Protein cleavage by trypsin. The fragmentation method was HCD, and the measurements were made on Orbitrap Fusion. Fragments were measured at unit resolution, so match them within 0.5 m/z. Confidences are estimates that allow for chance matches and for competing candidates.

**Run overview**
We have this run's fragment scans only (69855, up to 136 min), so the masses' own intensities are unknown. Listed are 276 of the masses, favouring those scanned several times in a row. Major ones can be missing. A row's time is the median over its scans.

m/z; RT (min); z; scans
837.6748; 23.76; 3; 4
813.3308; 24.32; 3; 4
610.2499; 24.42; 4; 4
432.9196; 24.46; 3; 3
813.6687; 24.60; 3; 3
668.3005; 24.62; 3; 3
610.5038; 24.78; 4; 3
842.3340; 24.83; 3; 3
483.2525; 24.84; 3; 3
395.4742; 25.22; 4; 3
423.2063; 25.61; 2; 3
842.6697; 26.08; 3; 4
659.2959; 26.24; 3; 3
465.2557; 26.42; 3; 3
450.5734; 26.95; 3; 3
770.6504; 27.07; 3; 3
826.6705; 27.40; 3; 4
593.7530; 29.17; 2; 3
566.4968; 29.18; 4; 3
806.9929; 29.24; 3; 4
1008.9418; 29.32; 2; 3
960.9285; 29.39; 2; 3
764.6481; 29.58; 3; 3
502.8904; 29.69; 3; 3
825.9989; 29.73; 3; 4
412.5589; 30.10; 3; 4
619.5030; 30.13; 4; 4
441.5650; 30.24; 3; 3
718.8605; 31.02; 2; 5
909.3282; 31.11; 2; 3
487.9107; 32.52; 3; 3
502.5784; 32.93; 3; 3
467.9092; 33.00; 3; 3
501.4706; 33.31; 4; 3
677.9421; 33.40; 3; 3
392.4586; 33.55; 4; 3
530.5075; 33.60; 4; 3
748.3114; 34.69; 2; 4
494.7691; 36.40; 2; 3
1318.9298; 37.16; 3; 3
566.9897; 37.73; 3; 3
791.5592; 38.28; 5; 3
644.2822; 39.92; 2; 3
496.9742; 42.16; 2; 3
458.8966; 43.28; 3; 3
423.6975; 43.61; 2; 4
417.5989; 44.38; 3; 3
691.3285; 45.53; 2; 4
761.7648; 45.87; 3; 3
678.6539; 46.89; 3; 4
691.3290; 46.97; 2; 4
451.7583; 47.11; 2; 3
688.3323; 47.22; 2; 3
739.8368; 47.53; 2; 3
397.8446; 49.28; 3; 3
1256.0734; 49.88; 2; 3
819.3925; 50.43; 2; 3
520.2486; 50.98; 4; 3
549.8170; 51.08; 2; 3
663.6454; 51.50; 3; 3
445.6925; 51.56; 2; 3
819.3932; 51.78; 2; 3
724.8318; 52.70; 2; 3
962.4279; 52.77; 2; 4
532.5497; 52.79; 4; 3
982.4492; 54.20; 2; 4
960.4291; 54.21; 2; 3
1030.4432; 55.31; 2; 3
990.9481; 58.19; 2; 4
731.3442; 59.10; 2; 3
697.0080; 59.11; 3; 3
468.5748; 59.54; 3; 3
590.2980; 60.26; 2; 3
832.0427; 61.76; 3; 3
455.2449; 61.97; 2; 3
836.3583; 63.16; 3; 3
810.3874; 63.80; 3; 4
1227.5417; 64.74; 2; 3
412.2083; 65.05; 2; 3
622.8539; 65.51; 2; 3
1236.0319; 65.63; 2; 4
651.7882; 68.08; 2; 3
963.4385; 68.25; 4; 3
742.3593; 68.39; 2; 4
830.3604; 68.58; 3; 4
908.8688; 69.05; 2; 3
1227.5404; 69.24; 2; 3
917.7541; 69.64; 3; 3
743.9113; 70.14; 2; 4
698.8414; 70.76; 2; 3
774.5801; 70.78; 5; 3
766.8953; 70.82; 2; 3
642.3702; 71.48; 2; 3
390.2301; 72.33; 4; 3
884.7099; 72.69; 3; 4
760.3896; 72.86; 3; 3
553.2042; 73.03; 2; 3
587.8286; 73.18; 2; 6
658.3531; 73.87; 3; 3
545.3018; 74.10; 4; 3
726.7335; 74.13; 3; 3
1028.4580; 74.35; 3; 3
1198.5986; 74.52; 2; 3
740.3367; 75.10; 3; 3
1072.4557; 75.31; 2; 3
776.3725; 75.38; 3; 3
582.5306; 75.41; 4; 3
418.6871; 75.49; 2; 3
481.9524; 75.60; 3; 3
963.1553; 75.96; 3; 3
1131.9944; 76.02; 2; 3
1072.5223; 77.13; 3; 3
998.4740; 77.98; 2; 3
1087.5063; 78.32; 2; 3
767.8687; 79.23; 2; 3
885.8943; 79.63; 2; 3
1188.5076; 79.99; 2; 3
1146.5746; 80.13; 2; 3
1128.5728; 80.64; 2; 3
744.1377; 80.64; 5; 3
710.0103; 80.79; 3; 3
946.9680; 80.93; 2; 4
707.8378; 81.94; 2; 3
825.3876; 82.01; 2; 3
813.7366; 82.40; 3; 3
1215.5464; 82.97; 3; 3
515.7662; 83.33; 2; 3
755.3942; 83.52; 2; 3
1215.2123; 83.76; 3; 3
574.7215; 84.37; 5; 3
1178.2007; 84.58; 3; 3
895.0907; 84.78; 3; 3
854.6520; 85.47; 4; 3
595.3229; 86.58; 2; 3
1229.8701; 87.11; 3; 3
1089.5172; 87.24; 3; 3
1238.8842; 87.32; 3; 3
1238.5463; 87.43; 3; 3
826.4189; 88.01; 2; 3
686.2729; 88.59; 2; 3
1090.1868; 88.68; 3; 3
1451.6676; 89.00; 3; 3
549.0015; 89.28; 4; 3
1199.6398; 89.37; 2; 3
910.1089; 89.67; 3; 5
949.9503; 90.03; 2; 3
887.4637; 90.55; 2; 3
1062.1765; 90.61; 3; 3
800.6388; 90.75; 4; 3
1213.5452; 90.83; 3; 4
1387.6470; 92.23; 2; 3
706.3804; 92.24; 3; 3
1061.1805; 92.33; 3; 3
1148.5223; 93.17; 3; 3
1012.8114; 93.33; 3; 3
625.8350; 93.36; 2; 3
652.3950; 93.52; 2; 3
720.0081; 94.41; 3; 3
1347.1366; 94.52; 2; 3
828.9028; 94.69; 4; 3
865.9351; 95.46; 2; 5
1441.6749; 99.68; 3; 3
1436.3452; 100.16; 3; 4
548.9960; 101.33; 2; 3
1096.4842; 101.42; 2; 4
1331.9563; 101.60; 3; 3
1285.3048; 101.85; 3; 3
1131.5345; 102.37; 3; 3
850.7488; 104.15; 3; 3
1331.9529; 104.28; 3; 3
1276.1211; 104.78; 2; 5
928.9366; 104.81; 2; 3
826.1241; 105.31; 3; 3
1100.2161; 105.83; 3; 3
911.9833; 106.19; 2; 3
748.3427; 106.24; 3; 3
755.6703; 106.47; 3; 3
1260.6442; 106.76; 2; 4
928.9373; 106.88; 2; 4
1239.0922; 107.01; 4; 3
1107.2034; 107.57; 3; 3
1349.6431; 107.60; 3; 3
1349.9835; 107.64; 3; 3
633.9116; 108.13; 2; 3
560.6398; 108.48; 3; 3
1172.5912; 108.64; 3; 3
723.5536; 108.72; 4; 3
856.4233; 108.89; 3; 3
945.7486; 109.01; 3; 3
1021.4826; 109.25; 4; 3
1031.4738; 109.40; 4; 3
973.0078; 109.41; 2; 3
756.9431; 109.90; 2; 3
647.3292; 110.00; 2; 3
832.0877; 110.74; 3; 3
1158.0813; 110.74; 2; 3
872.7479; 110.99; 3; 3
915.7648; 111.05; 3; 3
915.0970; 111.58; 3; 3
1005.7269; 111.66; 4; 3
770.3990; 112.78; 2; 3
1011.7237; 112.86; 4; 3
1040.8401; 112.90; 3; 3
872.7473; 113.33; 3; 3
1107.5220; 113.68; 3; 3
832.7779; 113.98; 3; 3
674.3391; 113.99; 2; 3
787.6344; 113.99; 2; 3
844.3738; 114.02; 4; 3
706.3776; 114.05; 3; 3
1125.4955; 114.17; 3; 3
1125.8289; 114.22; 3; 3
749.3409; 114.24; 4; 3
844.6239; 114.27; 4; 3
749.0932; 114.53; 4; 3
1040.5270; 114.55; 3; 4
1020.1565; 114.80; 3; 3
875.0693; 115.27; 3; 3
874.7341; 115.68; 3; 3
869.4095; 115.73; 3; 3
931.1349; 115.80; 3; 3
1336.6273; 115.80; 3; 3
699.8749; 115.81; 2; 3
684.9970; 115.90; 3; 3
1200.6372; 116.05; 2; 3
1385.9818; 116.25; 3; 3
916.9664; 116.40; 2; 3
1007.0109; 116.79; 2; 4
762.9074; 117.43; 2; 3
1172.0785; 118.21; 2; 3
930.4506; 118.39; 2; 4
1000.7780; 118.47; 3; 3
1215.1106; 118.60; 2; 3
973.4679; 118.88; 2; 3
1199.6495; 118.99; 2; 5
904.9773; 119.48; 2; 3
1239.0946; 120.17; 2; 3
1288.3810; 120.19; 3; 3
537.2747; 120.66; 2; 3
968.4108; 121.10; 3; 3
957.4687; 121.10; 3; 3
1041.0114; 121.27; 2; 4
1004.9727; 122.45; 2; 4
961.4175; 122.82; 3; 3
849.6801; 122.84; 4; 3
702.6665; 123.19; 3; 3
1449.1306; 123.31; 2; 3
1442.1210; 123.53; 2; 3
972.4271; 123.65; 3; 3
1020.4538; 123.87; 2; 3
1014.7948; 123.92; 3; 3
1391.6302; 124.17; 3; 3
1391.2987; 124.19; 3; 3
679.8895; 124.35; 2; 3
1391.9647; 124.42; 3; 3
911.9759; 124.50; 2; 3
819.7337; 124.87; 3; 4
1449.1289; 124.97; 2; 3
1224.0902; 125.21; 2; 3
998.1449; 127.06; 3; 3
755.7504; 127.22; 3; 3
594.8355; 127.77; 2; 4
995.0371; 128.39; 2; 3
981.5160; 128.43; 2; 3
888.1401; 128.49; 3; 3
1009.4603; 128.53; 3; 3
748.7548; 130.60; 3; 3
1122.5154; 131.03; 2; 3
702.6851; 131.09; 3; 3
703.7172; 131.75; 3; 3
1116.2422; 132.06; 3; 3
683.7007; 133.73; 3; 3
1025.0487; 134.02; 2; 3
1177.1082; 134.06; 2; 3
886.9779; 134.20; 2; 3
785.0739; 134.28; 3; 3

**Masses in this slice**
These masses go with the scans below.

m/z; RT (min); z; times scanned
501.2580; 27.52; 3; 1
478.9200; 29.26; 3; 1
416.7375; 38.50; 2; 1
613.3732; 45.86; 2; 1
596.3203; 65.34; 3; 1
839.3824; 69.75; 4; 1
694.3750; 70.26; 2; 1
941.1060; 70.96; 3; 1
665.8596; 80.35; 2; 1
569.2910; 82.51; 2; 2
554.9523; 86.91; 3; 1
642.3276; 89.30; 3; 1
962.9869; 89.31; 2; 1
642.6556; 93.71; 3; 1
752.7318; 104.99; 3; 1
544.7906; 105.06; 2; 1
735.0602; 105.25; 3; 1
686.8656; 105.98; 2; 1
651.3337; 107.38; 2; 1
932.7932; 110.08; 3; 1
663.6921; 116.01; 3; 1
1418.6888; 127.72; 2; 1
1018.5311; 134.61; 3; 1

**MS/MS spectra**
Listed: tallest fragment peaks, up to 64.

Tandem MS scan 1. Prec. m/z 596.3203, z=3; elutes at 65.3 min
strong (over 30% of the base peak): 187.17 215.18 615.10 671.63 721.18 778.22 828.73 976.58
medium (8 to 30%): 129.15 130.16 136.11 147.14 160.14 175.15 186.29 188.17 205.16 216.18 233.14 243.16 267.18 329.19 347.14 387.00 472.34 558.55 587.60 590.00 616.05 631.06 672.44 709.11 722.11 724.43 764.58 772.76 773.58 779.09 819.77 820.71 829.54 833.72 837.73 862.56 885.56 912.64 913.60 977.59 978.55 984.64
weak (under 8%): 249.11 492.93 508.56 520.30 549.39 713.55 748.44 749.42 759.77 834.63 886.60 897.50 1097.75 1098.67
Candidates:
1) MTNVLIVEDEQAIRR (prob. 0.99)
Fragment assignments: y1 at 175.15 | a2 at 205.16 | b2-H2O at 215.18 | b2 at 233.14 | b3-H2O at 329.19 | b3 at 347.14 | y9-H2O 2+ at 549.39 | y9 2+ at 558.55 | y10 2+ at 615.10 | y11 2+ at 671.63 | y12 2+ at 721.18 | y13 2+ at 778.22 | y14 2+ at 828.73

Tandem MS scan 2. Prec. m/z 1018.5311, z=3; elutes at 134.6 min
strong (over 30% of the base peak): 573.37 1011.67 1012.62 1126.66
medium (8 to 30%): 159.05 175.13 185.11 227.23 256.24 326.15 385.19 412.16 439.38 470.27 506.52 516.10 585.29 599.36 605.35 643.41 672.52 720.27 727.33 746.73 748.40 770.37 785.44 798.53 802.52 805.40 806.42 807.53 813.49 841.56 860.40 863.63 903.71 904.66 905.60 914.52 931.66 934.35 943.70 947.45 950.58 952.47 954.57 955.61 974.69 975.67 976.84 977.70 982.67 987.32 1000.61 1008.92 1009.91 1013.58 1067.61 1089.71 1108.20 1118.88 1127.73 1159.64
Candidates:
1) ALAMEPEVLLFDEPTSALDPELVGEVLR (prob. 0.99)
Fragment assignments: y1 at 175.13 | b2 at 185.11 | b3 at 256.24 | y9 2+ at 506.52 | y5 at 573.37 | y6 at 672.52 | y7 at 785.44 | y15 2+ at 798.53 | a8 at 813.49 | b8 at 841.56 | y8 at 914.52 | b9 at 954.57 | b9 13C at 955.61 | y9 at 1011.67 | y9 13C at 1012.62 | b10 at 1067.61 | y10 at 1126.66 | y10 13C at 1127.73

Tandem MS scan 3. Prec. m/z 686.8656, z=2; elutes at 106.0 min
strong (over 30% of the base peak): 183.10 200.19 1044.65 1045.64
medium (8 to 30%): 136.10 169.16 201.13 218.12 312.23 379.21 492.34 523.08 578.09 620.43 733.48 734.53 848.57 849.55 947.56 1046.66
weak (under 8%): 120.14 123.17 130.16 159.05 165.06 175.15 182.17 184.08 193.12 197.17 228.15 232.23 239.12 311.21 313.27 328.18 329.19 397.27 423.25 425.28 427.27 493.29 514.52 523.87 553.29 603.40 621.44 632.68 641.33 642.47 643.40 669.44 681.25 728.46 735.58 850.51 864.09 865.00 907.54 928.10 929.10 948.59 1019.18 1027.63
Candidates:
1) [Acetyl]-SAQPVDIQIFGR (prob. 0.99)
Fragment assignments: immonium F at 120.14 | b1 at 130.16 | y1 at 175.15 | b2-H2O at 183.10 | b2 at 201.13 | y2 at 232.23 | b3-H2O at 311.21 | b3-NH3 at 312.23 | b3 at 329.19 | y3 at 379.21 | y4 at 492.34 | y4 13C at 493.29 | y9 2+ at 523.08 | y10-H2O 2+ at 578.09 | y5-NH3 at 603.40 | y5 at 620.43 | y5 13C at 621.44 | y6 at 733.48 | y6 13C at 734.53 | y7 at 848.57 | y7 13C at 849.55 | y8 at 947.56 | y9-NH3 at 1027.63 | y9 at 1044.65 | y9 13C at 1045.64

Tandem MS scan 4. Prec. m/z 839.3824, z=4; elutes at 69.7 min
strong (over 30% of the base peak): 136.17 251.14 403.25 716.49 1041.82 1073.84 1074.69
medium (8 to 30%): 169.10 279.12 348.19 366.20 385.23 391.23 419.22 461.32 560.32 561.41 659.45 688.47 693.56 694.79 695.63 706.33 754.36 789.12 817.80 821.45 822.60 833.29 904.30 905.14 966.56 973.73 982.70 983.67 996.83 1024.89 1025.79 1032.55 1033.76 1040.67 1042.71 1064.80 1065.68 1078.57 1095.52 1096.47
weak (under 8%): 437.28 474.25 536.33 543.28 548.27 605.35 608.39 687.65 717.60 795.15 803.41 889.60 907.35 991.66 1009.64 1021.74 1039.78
Candidates:
1) SGNSDVYENEIPGGQYTNLHFQ[Deamidated]AHSM[Oxidation]GLGSK (prob. 0.30)
2) SGNSDVYENEIPGGQYTN[Deamidated]LHFQAHSM[Oxidation]GLGSK (prob. 0.25)
3) SGNSDVYENEIPGGQYTNLHFQAHSM[Oxidation]GLGSK at M+1 (prob. 0.15)
4) something else (prob. 0.30)
Fragment assignments (first sequence): immonium Y at 136.17 | y5 or b5 at 461.32 | b6 at 560.32 | b6 13C at 561.41 | y6 at 608.39 | b7-NH3 at 706.33 | y20 3+ at 716.49 | y21 3+ at 754.36 | b9 at 966.56 | y19 2+ at 1025.79 | y10 at 1032.55 | y20 2+ at 1073.84 | b10-NH3 at 1078.57 | b10 at 1095.52 | b10 13C at 1096.47

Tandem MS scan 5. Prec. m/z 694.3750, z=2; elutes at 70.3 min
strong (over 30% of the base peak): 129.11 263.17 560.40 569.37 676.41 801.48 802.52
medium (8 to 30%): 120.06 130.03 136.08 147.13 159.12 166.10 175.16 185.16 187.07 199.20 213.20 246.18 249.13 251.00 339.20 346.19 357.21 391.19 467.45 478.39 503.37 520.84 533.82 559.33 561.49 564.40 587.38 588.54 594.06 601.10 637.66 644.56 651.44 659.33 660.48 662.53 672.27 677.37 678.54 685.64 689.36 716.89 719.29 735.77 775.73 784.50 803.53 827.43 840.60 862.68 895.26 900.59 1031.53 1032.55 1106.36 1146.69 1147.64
Candidates:
1) KLDMVPVECVVR (prob. 0.90)
Fragment assignments: y1 at 175.16 | b3-H2O at 339.20 | b3 at 357.21 | a5 at 559.33 | b5-H2O at 569.37 | b5 at 587.38 | prec-H2O 2+ at 685.64 | y7 at 801.48 | y7 13C at 802.52 | y8 at 900.59 | y9 at 1031.53 | y10 at 1146.69 | y10 13C at 1147.64

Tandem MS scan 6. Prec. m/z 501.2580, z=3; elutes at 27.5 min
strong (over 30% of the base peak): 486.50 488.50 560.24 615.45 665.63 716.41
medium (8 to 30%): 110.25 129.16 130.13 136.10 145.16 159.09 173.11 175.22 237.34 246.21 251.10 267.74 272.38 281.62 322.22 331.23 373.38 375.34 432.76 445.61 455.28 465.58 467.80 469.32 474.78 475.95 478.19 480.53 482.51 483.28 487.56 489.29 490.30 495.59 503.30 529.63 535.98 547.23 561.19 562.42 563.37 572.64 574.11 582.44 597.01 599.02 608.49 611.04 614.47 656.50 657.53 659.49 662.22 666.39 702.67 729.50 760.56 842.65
Candidates:
1) ATTERDVN[Deamidated]QLTPR (prob. 0.65)
2) ATTERDVNQ[Deamidated]LTPR (prob. 0.30)
Same sequence; the site is what is uncertain.
Fragment assignments (first sequence): a2 at 145.16 | b2 at 173.11 | y1 at 175.22 | a3 at 246.21 | y2 at 272.38 | y3 at 373.38 | y4 at 486.50 | y5 at 614.47 | y11 2+ at 665.63 | y6 at 729.50

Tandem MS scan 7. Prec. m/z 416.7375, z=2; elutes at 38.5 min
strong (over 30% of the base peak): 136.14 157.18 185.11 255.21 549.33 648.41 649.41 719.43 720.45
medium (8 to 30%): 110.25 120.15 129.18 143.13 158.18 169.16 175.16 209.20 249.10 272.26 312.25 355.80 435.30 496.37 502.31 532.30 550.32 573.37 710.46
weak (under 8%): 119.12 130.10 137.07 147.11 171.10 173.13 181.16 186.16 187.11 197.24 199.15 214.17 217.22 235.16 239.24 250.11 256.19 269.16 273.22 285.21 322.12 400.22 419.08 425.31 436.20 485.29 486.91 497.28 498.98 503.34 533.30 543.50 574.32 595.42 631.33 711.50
Candidates:
1) IAVNYPR (prob. 0.99)
Fragment assignments: immonium Y at 136.14 | a2 at 157.18 | y1 at 175.16 | b2 at 185.11 | y2-NH3 at 255.21 | y2 at 272.26 | y3 at 435.30 | y3 13C at 436.20 | y4-NH3 at 532.30 | y4 at 549.33 | y4 13C at 550.32 | y5-NH3 at 631.33 | y5 at 648.41 | y6 at 719.43 | y6 13C at 720.45

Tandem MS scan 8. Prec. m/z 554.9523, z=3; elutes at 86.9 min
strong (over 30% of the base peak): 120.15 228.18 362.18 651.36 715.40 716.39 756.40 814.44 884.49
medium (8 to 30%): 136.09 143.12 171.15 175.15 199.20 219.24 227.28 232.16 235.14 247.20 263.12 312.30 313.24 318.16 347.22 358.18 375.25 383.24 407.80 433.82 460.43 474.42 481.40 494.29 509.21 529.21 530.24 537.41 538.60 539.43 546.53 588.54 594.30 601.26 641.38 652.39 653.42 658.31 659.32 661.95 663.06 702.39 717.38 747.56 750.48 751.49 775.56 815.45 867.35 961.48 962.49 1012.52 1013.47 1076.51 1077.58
Candidates:
1) LGGIFVDFVGGAM[Oxidation]AHR (prob. 0.99)
Fragment assignments: immonium F at 120.15 | a2 at 143.12 | b2 at 171.15 | y1 at 175.15 | b3 at 228.18 | y2 at 312.30 | a4 at 313.24 | y7 2+ at 358.18 | y3 at 383.24 | y8 2+ at 407.80 | y9 2+ at 481.40 | b10-H2O 2+ at 494.29 | y4 at 530.24 | y11 2+ at 588.54 | y5 at 601.26 | y6 at 658.31 | y6 13C at 659.32 | y12 2+ at 661.95 | b7 at 702.39 | y7 at 715.40 | y7 13C at 716.39 | y15 2+ at 775.56 | y8 at 814.44 | y8 13C at 815.45 | y9 at 961.48 | y10 at 1076.51 | y10 13C at 1077.58

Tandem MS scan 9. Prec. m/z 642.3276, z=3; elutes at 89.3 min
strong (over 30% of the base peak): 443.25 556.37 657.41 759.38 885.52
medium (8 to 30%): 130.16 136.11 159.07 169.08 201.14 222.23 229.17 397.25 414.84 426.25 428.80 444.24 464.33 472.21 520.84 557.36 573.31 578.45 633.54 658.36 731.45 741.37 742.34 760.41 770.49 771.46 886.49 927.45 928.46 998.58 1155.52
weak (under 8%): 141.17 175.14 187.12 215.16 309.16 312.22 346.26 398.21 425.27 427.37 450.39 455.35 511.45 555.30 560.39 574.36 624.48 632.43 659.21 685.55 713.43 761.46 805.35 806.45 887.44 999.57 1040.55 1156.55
Candidates:
1) GNHYTWPAIDITLPGNR (prob. 0.99)
Fragment assignments: immonium Y at 136.11 | immonium W at 159.07 | y1 at 175.14 | y4 2+ at 222.23 | b3 at 309.16 | y3 at 346.26 | y4-H2O at 425.27 | y4-NH3 at 426.25 | b7 2+ at 428.80 | y4 at 443.25 | y4 13C at 444.24 | b8 2+ at 464.33 | b4 at 472.21 | b9 2+ at 520.84 | b5-H2O at 555.30 | y5 at 556.37 | y5 13C at 557.36 | b5 at 573.31 | b10 2+ at 578.45 | y6 at 657.41 | y6 13C at 658.36 | b12 2+ at 685.55 | b6-H2O at 741.37 | b6 at 759.38 | b6 13C at 760.41 | y7 at 770.49 | y7 13C at 771.46 | y8 at 885.52 | y8 13C at 886.49 | b8 at 927.45 | b8 13C at 928.46 | y9 at 998.58 | y9 13C at 999.57 | b9 at 1040.55 | b10 at 1155.52 | b10 13C at 1156.55

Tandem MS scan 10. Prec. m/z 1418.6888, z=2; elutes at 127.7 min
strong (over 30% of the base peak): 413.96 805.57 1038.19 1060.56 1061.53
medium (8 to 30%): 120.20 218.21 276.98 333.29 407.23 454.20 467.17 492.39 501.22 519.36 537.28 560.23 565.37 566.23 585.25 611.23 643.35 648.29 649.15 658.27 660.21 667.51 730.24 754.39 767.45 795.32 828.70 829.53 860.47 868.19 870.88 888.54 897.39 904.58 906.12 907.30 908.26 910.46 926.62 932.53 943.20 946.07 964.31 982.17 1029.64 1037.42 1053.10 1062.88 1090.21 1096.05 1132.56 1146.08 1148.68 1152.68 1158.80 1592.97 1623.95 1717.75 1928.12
Candidates:
1) EIFEELFPLPSAAECVPGGPSVACSSAK at M+1 (prob. 0.55)
2) something else (prob. 0.45)
Fragment assignments: immonium F at 120.20 | y2 at 218.21 | b4-H2O at 501.22 | b4 at 519.36 | b5 at 648.29 | y17 2+ at 767.45 | b7 at 908.26 | y22 2+ at 1038.19 | y12 at 1060.56 | y12 13C at 1061.53 | y19 at 1717.75 | y21 at 1928.12

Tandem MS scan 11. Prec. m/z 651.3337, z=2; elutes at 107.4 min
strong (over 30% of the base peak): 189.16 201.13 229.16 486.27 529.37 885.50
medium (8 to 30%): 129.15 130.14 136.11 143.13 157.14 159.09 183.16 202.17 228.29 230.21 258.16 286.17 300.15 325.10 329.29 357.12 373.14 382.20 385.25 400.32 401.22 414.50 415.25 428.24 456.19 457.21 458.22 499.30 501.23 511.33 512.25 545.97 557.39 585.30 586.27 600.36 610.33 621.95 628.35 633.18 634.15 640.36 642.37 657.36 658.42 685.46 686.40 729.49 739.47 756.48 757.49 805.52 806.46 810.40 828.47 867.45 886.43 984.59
Candidates:
1) DIADAVTAAGVEVA (prob. 0.99)
Fragment assignments: y2 at 189.16 | a2 at 201.13 | b2 at 229.16 | b3 at 300.15 | b4 at 415.25 | a5 at 458.22 | b5 at 486.27 | a6 at 557.39 | b6 at 585.30 | prec-H2O 2+ at 642.37 | b7 at 686.40 | b8-H2O at 739.47 | b8 at 757.49 | b9-H2O at 810.40 | b9 at 828.47 | b10-H2O at 867.45 | b10 at 885.50 | b10 13C at 886.43 | b11 at 984.59

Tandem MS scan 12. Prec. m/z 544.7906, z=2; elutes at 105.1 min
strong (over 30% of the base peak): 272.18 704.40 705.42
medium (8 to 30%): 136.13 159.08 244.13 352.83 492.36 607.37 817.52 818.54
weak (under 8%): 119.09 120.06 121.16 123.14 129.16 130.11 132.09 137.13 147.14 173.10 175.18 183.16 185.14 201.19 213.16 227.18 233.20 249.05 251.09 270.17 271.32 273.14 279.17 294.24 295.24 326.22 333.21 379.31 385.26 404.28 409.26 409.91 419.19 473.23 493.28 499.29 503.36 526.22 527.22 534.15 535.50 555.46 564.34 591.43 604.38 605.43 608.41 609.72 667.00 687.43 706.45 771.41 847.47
Candidates:
1) DGVLPDIFGR (prob. 0.99)
Fragment assignments: immonium F at 120.06 | b2 at 173.10 | y1 at 175.18 | a3 at 244.13 | b3 at 272.18 | y6 2+ at 352.83 | y3 at 379.31 | b4 at 385.26 | y7 2+ at 409.26 | y4 at 492.36 | y4 13C at 493.28 | y5 at 607.37 | y5 13C at 608.41 | y6-NH3 at 687.43 | y6 at 704.40 | y6 13C at 705.42 | y7 at 817.52 | y7 13C at 818.54

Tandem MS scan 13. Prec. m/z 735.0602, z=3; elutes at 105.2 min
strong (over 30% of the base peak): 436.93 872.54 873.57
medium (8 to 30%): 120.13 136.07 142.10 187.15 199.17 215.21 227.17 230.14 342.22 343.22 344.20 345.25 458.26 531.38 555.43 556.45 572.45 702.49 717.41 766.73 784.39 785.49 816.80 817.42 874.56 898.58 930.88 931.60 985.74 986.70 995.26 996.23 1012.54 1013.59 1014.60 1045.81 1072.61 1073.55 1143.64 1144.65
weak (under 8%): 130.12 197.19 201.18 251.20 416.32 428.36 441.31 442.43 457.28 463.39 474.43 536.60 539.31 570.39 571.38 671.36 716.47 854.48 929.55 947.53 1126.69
Candidates:
1) LTQDLTQFLASLPEDDRIK (prob. 0.99)
Fragment assignments: immonium F at 120.13 | y1-NH3 at 130.12 | a2 at 187.15 | b2-H2O at 197.19 | b2 at 215.21 | y3 at 416.32 | y7 2+ at 436.93 | b4-NH3 at 441.31 | b4 at 458.26 | y4 at 531.38 | b5 at 571.38 | y10 2+ at 572.45 | y12 2+ at 702.49 | y13 2+ at 766.73 | y14 2+ at 817.42 | y7-H2O at 854.48 | y7 at 872.54 | b8-H2O at 929.55 | y16 2+ at 930.88 | b8 at 947.53 | y17 2+ at 995.26 | y18 2+ at 1045.81 | y9 at 1072.61 | y9 13C at 1073.55 | y10-NH3 at 1126.69 | y10 at 1143.64 | y10 13C at 1144.65

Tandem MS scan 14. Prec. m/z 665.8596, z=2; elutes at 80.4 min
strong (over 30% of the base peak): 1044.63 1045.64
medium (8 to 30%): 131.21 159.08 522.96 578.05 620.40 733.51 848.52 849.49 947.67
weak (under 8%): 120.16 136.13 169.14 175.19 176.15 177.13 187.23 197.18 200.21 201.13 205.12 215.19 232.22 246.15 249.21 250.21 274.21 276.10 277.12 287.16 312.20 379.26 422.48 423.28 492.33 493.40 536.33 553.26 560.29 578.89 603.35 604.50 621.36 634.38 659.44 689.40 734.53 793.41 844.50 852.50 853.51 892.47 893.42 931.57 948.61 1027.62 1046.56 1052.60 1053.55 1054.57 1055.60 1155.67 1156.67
Relative to scan 3, the neutral mass is about 42.01 Da lighter. Shared peaks include scan 3's y3, y4, y5, y6, y7, y8, y9 and y9 2+. Shifted by that mass: that scan's b2 to 159.08, b3 to 287.16.
Candidates:
1) SAQPVDIQIFGR (prob. 0.99)
Fragment assignments: immonium F at 120.16 | a2 at 131.21 | b2 at 159.08 | y1 at 175.19 | y2-NH3 at 215.19 | y2 at 232.22 | b3 at 287.16 | y3 at 379.26 | y4 at 492.33 | y4 13C at 493.40 | y9 2+ at 522.96 | y10-H2O 2+ at 578.05 | y5-NH3 at 603.35 | y5 at 620.40 | y5 13C at 621.36 | y6 at 733.51 | y6 13C at 734.53 | y7 at 848.52 | y7 13C at 849.49 | y8 at 947.67 | y8 13C at 948.61 | y9-NH3 at 1027.62 | y9 at 1044.63 | y9 13C at 1045.64 | y10-NH3 at 1155.67 | b11 at 1156.67

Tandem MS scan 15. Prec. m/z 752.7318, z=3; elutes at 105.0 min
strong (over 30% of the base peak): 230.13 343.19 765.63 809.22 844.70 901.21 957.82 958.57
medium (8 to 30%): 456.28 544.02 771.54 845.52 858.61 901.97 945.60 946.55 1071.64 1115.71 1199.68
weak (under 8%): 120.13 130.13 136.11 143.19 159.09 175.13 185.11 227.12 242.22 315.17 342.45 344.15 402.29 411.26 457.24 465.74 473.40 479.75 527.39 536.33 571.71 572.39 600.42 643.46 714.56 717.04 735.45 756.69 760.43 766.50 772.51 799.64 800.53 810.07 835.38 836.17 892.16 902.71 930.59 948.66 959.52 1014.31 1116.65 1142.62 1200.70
Candidates:
1) DNLLLASPGSSDEALSEILRR (prob. 0.99)
Fragment assignments: y1 at 175.13 | b2 at 230.13 | a3 at 315.17 | b3 at 343.19 | b4 at 456.28 | b4 13C at 457.24 | y9 2+ at 544.02 | y13 2+ at 717.04 | y14 2+ at 765.63 | y15 2+ at 809.22 | y16 2+ at 844.70 | y17 2+ at 901.21 | y18 2+ or y8 at 957.82 | y19 2+ at 1014.31

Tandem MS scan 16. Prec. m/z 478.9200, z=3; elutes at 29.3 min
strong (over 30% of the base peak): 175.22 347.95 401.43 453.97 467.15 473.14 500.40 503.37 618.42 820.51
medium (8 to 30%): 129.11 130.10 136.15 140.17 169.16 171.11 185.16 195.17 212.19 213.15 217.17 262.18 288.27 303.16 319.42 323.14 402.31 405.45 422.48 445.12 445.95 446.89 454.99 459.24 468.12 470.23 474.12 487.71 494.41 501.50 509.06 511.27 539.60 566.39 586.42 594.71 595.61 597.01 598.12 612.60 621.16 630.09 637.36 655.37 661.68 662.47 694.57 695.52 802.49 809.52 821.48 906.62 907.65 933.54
Candidates:
1) QTQGNPDGHVILR (prob. 0.99)
Fragment assignments: y1 at 175.22 | b2-H2O at 212.19 | b2-NH3 at 213.15 | y2 at 288.27 | y5 2+ at 319.42 | y6 2+ at 347.95 | y3 at 401.43 | y7 2+ at 405.45 | y8 2+ at 453.97 | prec-H2O 3+ at 473.14 | y4 at 500.40 | y4 13C at 501.50 | b5-H2O or y9 2+ at 511.27 | y10 2+ at 539.60 | y5 at 637.36 | y6 at 694.57 | y6 13C at 695.52 | y7 at 809.52 | y8 at 906.62 | y8 13C at 907.65

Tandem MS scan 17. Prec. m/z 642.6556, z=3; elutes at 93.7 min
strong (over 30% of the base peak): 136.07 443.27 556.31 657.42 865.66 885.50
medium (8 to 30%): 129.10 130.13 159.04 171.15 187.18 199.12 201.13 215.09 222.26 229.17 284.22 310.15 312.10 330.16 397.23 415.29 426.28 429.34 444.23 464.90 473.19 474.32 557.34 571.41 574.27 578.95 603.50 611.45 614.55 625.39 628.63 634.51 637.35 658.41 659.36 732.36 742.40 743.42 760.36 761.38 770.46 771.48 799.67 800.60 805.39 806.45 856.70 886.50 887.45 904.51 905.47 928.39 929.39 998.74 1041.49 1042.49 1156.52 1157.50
Relative to scan 9, this peptide measures about 0.98 Da heavier. The peaks in common include scan 9's y4, y4 2+, y5, y6, y7 and y8.
Candidates:
1) GN[Deamidated]HYTWPAIDITLPGNR (prob. 0.95)
Fragment assignments: immonium Y at 136.07 | immonium W at 159.04 | y4 2+ at 222.26 | b3 at 310.15 | y4-NH3 at 426.28 | b7 2+ at 429.34 | y4 at 443.27 | y4 13C at 444.23 | b8 2+ at 464.90 | b4 at 473.19 | y5 at 556.31 | y5 13C at 557.34 | b5 at 574.27 | b10 2+ at 578.95 | y6 at 657.42 | y6 13C at 658.41 | a6 at 732.36 | b13 2+ or b6-H2O at 742.40 | b6 at 760.36 | y7 at 770.46 | y8 at 885.50 | y8 13C at 886.50 | b8 at 928.39 | b8 13C at 929.39 | b9 at 1041.49 | b10 at 1156.52

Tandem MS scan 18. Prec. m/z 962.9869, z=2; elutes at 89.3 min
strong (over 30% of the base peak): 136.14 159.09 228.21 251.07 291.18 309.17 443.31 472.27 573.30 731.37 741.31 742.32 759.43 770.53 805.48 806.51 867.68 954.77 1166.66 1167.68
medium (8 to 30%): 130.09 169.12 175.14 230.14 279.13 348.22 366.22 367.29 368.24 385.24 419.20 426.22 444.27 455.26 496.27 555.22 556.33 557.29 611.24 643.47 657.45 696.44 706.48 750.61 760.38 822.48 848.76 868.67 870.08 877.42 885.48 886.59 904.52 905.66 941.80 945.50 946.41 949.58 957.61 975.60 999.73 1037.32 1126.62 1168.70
The same neutral mass as scan 9, at another charge and at about the same time. The peaks in common include that scan's b4, b5, b6, y1, y4, y6, y7 and y8.
Candidates:
1) GNHYTWPAIDITLPGNR (prob. 0.99)
Fragment assignments: immonium Y at 136.14 | immonium W at 159.09 | y1 at 175.14 | b3-H2O at 291.18 | b3 at 309.17 | y4-NH3 at 426.22 | y4 at 443.31 | b4-NH3 at 455.26 | b4 at 472.27 | b5-H2O at 555.22 | y5 or b5-NH3 at 556.33 | b5 at 573.30 | y6 at 657.45 | a6 at 731.37 | b6-H2O at 741.31 | b6 at 759.43 | b6 13C at 760.38 | y7 at 770.53 | y15 2+ at 877.42 | y8 at 885.48 | y11 at 1166.66 | y11 13C at 1167.68

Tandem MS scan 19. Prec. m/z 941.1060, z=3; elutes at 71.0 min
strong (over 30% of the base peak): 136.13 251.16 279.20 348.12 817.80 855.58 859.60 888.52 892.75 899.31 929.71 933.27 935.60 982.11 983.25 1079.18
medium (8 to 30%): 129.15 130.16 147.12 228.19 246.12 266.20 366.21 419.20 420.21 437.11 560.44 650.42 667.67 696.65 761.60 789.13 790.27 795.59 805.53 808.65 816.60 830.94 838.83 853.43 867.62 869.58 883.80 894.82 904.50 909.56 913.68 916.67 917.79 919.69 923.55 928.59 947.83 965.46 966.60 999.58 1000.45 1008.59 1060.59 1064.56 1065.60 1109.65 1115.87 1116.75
Candidates:
1) AGHTAQVNWFHAAENGDVHAFADEVK (prob. 0.45)
2) something else (prob. 0.55)
Fragment assignments: b2 at 129.15 | y1 at 147.12 | y2-H2O at 228.19 | y2 at 246.12 | b3 at 266.20 | b5-H2O at 420.21 | b13 2+ at 696.65 | y21 3+ at 795.59 | b23 3+ at 816.60 | b15 2+ at 817.80 | y16 2+ at 855.58 | b24 3+ at 859.60 | y8 at 916.67 | b9 at 965.46 | y19 2+ at 1079.18

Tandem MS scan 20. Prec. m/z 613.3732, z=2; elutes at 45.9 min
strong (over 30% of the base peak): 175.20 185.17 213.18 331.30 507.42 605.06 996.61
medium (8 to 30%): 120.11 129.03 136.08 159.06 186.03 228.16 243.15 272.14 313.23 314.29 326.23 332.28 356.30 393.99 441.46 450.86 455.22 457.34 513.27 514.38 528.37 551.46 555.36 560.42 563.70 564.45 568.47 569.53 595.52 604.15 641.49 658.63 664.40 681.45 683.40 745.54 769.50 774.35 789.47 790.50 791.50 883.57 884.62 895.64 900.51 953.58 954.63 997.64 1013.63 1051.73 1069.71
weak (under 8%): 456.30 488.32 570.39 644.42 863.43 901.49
Candidates:
1) VIINQIVDRR (prob. 0.99)
Fragment assignments: y1 at 175.20 | a2 at 185.17 | b2 at 213.18 | y2-H2O at 313.23 | b3 at 326.23 | y2 at 331.30 | y6 2+ at 393.99 | y7 2+ at 450.86 | y8 2+ at 507.42 | y4-NH3 at 528.37 | b5-NH3 at 551.46 | b5 at 568.47 | y5-NH3 at 641.49 | b6-NH3 at 664.40 | b6 at 681.45 | y6-NH3 at 769.50 | y7-NH3 at 883.57 | y7-NH3 13C at 884.62 | b8 at 895.64 | y7 at 900.51 | y8-NH3 at 996.61 | y8-NH3 13C at 997.64 | y8 at 1013.63 | b9 at 1051.73

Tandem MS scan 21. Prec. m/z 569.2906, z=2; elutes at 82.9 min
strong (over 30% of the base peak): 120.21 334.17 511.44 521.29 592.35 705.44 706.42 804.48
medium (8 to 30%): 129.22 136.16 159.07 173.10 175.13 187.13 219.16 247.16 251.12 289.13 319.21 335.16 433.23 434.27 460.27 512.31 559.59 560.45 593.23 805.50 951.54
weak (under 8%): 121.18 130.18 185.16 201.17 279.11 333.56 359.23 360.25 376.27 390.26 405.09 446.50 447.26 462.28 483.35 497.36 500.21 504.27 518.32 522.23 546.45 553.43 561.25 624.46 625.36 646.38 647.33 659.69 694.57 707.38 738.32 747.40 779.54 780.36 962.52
Candidates:
1) DAFVLASVGCR (prob. 0.90)
Fragment assignments: immonium F at 120.21 | a2 at 159.07 | y1 at 175.13 | b2 at 187.13 | b3 at 334.17 | y3 at 335.16 | b4 at 433.23 | y4 at 434.27 | y5-NH3 at 504.27 | a5 at 518.32 | y5 at 521.29 | y5 13C at 522.23 | b5 at 546.45 | prec-H2O 2+ at 560.45 | y6 at 592.35 | y6 13C at 593.23 | y7 at 705.44 | y7 13C at 706.42 | y8 at 804.48 | y8 13C at 805.50 | y9 at 951.54

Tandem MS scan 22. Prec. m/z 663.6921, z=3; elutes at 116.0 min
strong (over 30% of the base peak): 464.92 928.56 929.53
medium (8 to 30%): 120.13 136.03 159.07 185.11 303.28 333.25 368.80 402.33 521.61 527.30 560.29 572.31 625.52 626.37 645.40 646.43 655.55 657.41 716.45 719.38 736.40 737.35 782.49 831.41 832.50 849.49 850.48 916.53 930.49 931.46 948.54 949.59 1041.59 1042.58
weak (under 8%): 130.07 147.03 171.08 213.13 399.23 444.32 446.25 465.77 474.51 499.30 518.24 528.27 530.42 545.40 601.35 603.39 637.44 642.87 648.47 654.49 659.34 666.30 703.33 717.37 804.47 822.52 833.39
Candidates:
1) FQQNFALVLPDWQVGVK (prob. 0.99)
Fragment assignments: immonium F at 120.13 | y1 at 147.03 | immonium W at 159.07 | y3 at 303.28 | b5 2+ at 333.25 | y4 at 402.33 | y8 2+ at 464.92 | b4 at 518.24 | y9 2+ at 521.61 | y5 at 530.42 | y6 at 716.45 | y6 13C at 717.37 | b6-NH3 at 719.38 | b6 at 736.40 | b6 13C at 737.35 | y7 at 831.41 | b7-NH3 at 832.50 | b7-NH3 13C at 833.39 | b7 at 849.49 | b7 13C at 850.48 | y8 at 928.56 | y8 13C at 929.53 | b8 at 948.54 | b8 13C at 949.59 | y9 at 1041.59 | y9 13C at 1042.58

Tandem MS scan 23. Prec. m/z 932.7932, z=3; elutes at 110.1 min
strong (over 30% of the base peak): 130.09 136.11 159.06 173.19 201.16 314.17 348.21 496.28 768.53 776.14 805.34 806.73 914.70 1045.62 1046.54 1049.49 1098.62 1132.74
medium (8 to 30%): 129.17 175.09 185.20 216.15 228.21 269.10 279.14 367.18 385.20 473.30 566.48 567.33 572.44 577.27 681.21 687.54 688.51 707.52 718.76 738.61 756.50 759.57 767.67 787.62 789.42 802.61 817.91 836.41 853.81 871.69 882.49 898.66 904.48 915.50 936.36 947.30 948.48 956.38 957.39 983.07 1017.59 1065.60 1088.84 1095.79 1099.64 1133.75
Candidates:
1) SLIASQVWDMN[Deamidated]FDSDTNAIDVAVKR (prob. 0.45)
2) SLIASQVWDMNFDSDTN[Deamidated]AIDVAVKR (prob. 0.25)
3) SLIASQVWDMNFDSDTNAIDVAVKR at M+1 (prob. 0.20)
Fragment assignments (first sequence): immonium W at 159.06 | a2 at 173.19 | y1 at 175.09 | b2 at 201.16 | b3 at 314.17 | b4-H2O at 367.18 | b4 at 385.20 | y4 at 473.30 | y5 at 572.44 | y6 at 687.54 | y14 2+ at 776.14 | b14-H2O 2+ at 789.42 | y8 at 871.69 | y17 2+ at 956.38 | y18 2+ at 1049.49

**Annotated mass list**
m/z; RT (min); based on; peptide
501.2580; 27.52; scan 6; ATTERDVN[Deamidated]QLTPR (site uncertain)
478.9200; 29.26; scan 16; QTQGNPDGHVILR
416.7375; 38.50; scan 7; IAVNYPR
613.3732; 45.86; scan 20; VIINQIVDRR
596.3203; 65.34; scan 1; MTNVLIVEDEQAIRR
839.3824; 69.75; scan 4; SGNSDVYENEIPGGQYTNLHFQ[Deamidated]AHSM[Oxidation]GLGSK (only a guess)
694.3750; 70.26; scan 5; KLDMVPVECVVR
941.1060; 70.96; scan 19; AGHTAQVNWFHAAENGDVHAFADEVK (only a guess)
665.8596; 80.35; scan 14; SAQPVDIQIFGR
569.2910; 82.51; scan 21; DAFVLASVGCR
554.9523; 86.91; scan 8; LGGIFVDFVGGAM[Oxidation]AHR
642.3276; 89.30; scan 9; GNHYTWPAIDITLPGNR
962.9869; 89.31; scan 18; GNHYTWPAIDITLPGNR
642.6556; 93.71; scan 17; GN[Deamidated]HYTWPAIDITLPGNR
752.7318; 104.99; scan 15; DNLLLASPGSSDEALSEILRR
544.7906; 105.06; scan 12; DGVLPDIFGR
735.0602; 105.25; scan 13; LTQDLTQFLASLPEDDRIK
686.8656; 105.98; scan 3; [Acetyl]-SAQPVDIQIFGR
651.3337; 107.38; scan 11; DIADAVTAAGVEVA
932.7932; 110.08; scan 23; SLIASQVWDMN[Deamidated]FDSDTNAIDVAVKR (modification uncertain)
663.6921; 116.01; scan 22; FQQNFALVLPDWQVGVK
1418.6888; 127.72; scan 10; EIFEELFPLPSAAECVPGGPSVACSSAK at M+1 (uncertain)
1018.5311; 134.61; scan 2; ALAMEPEVLLFDEPTSALDPELVGEVLR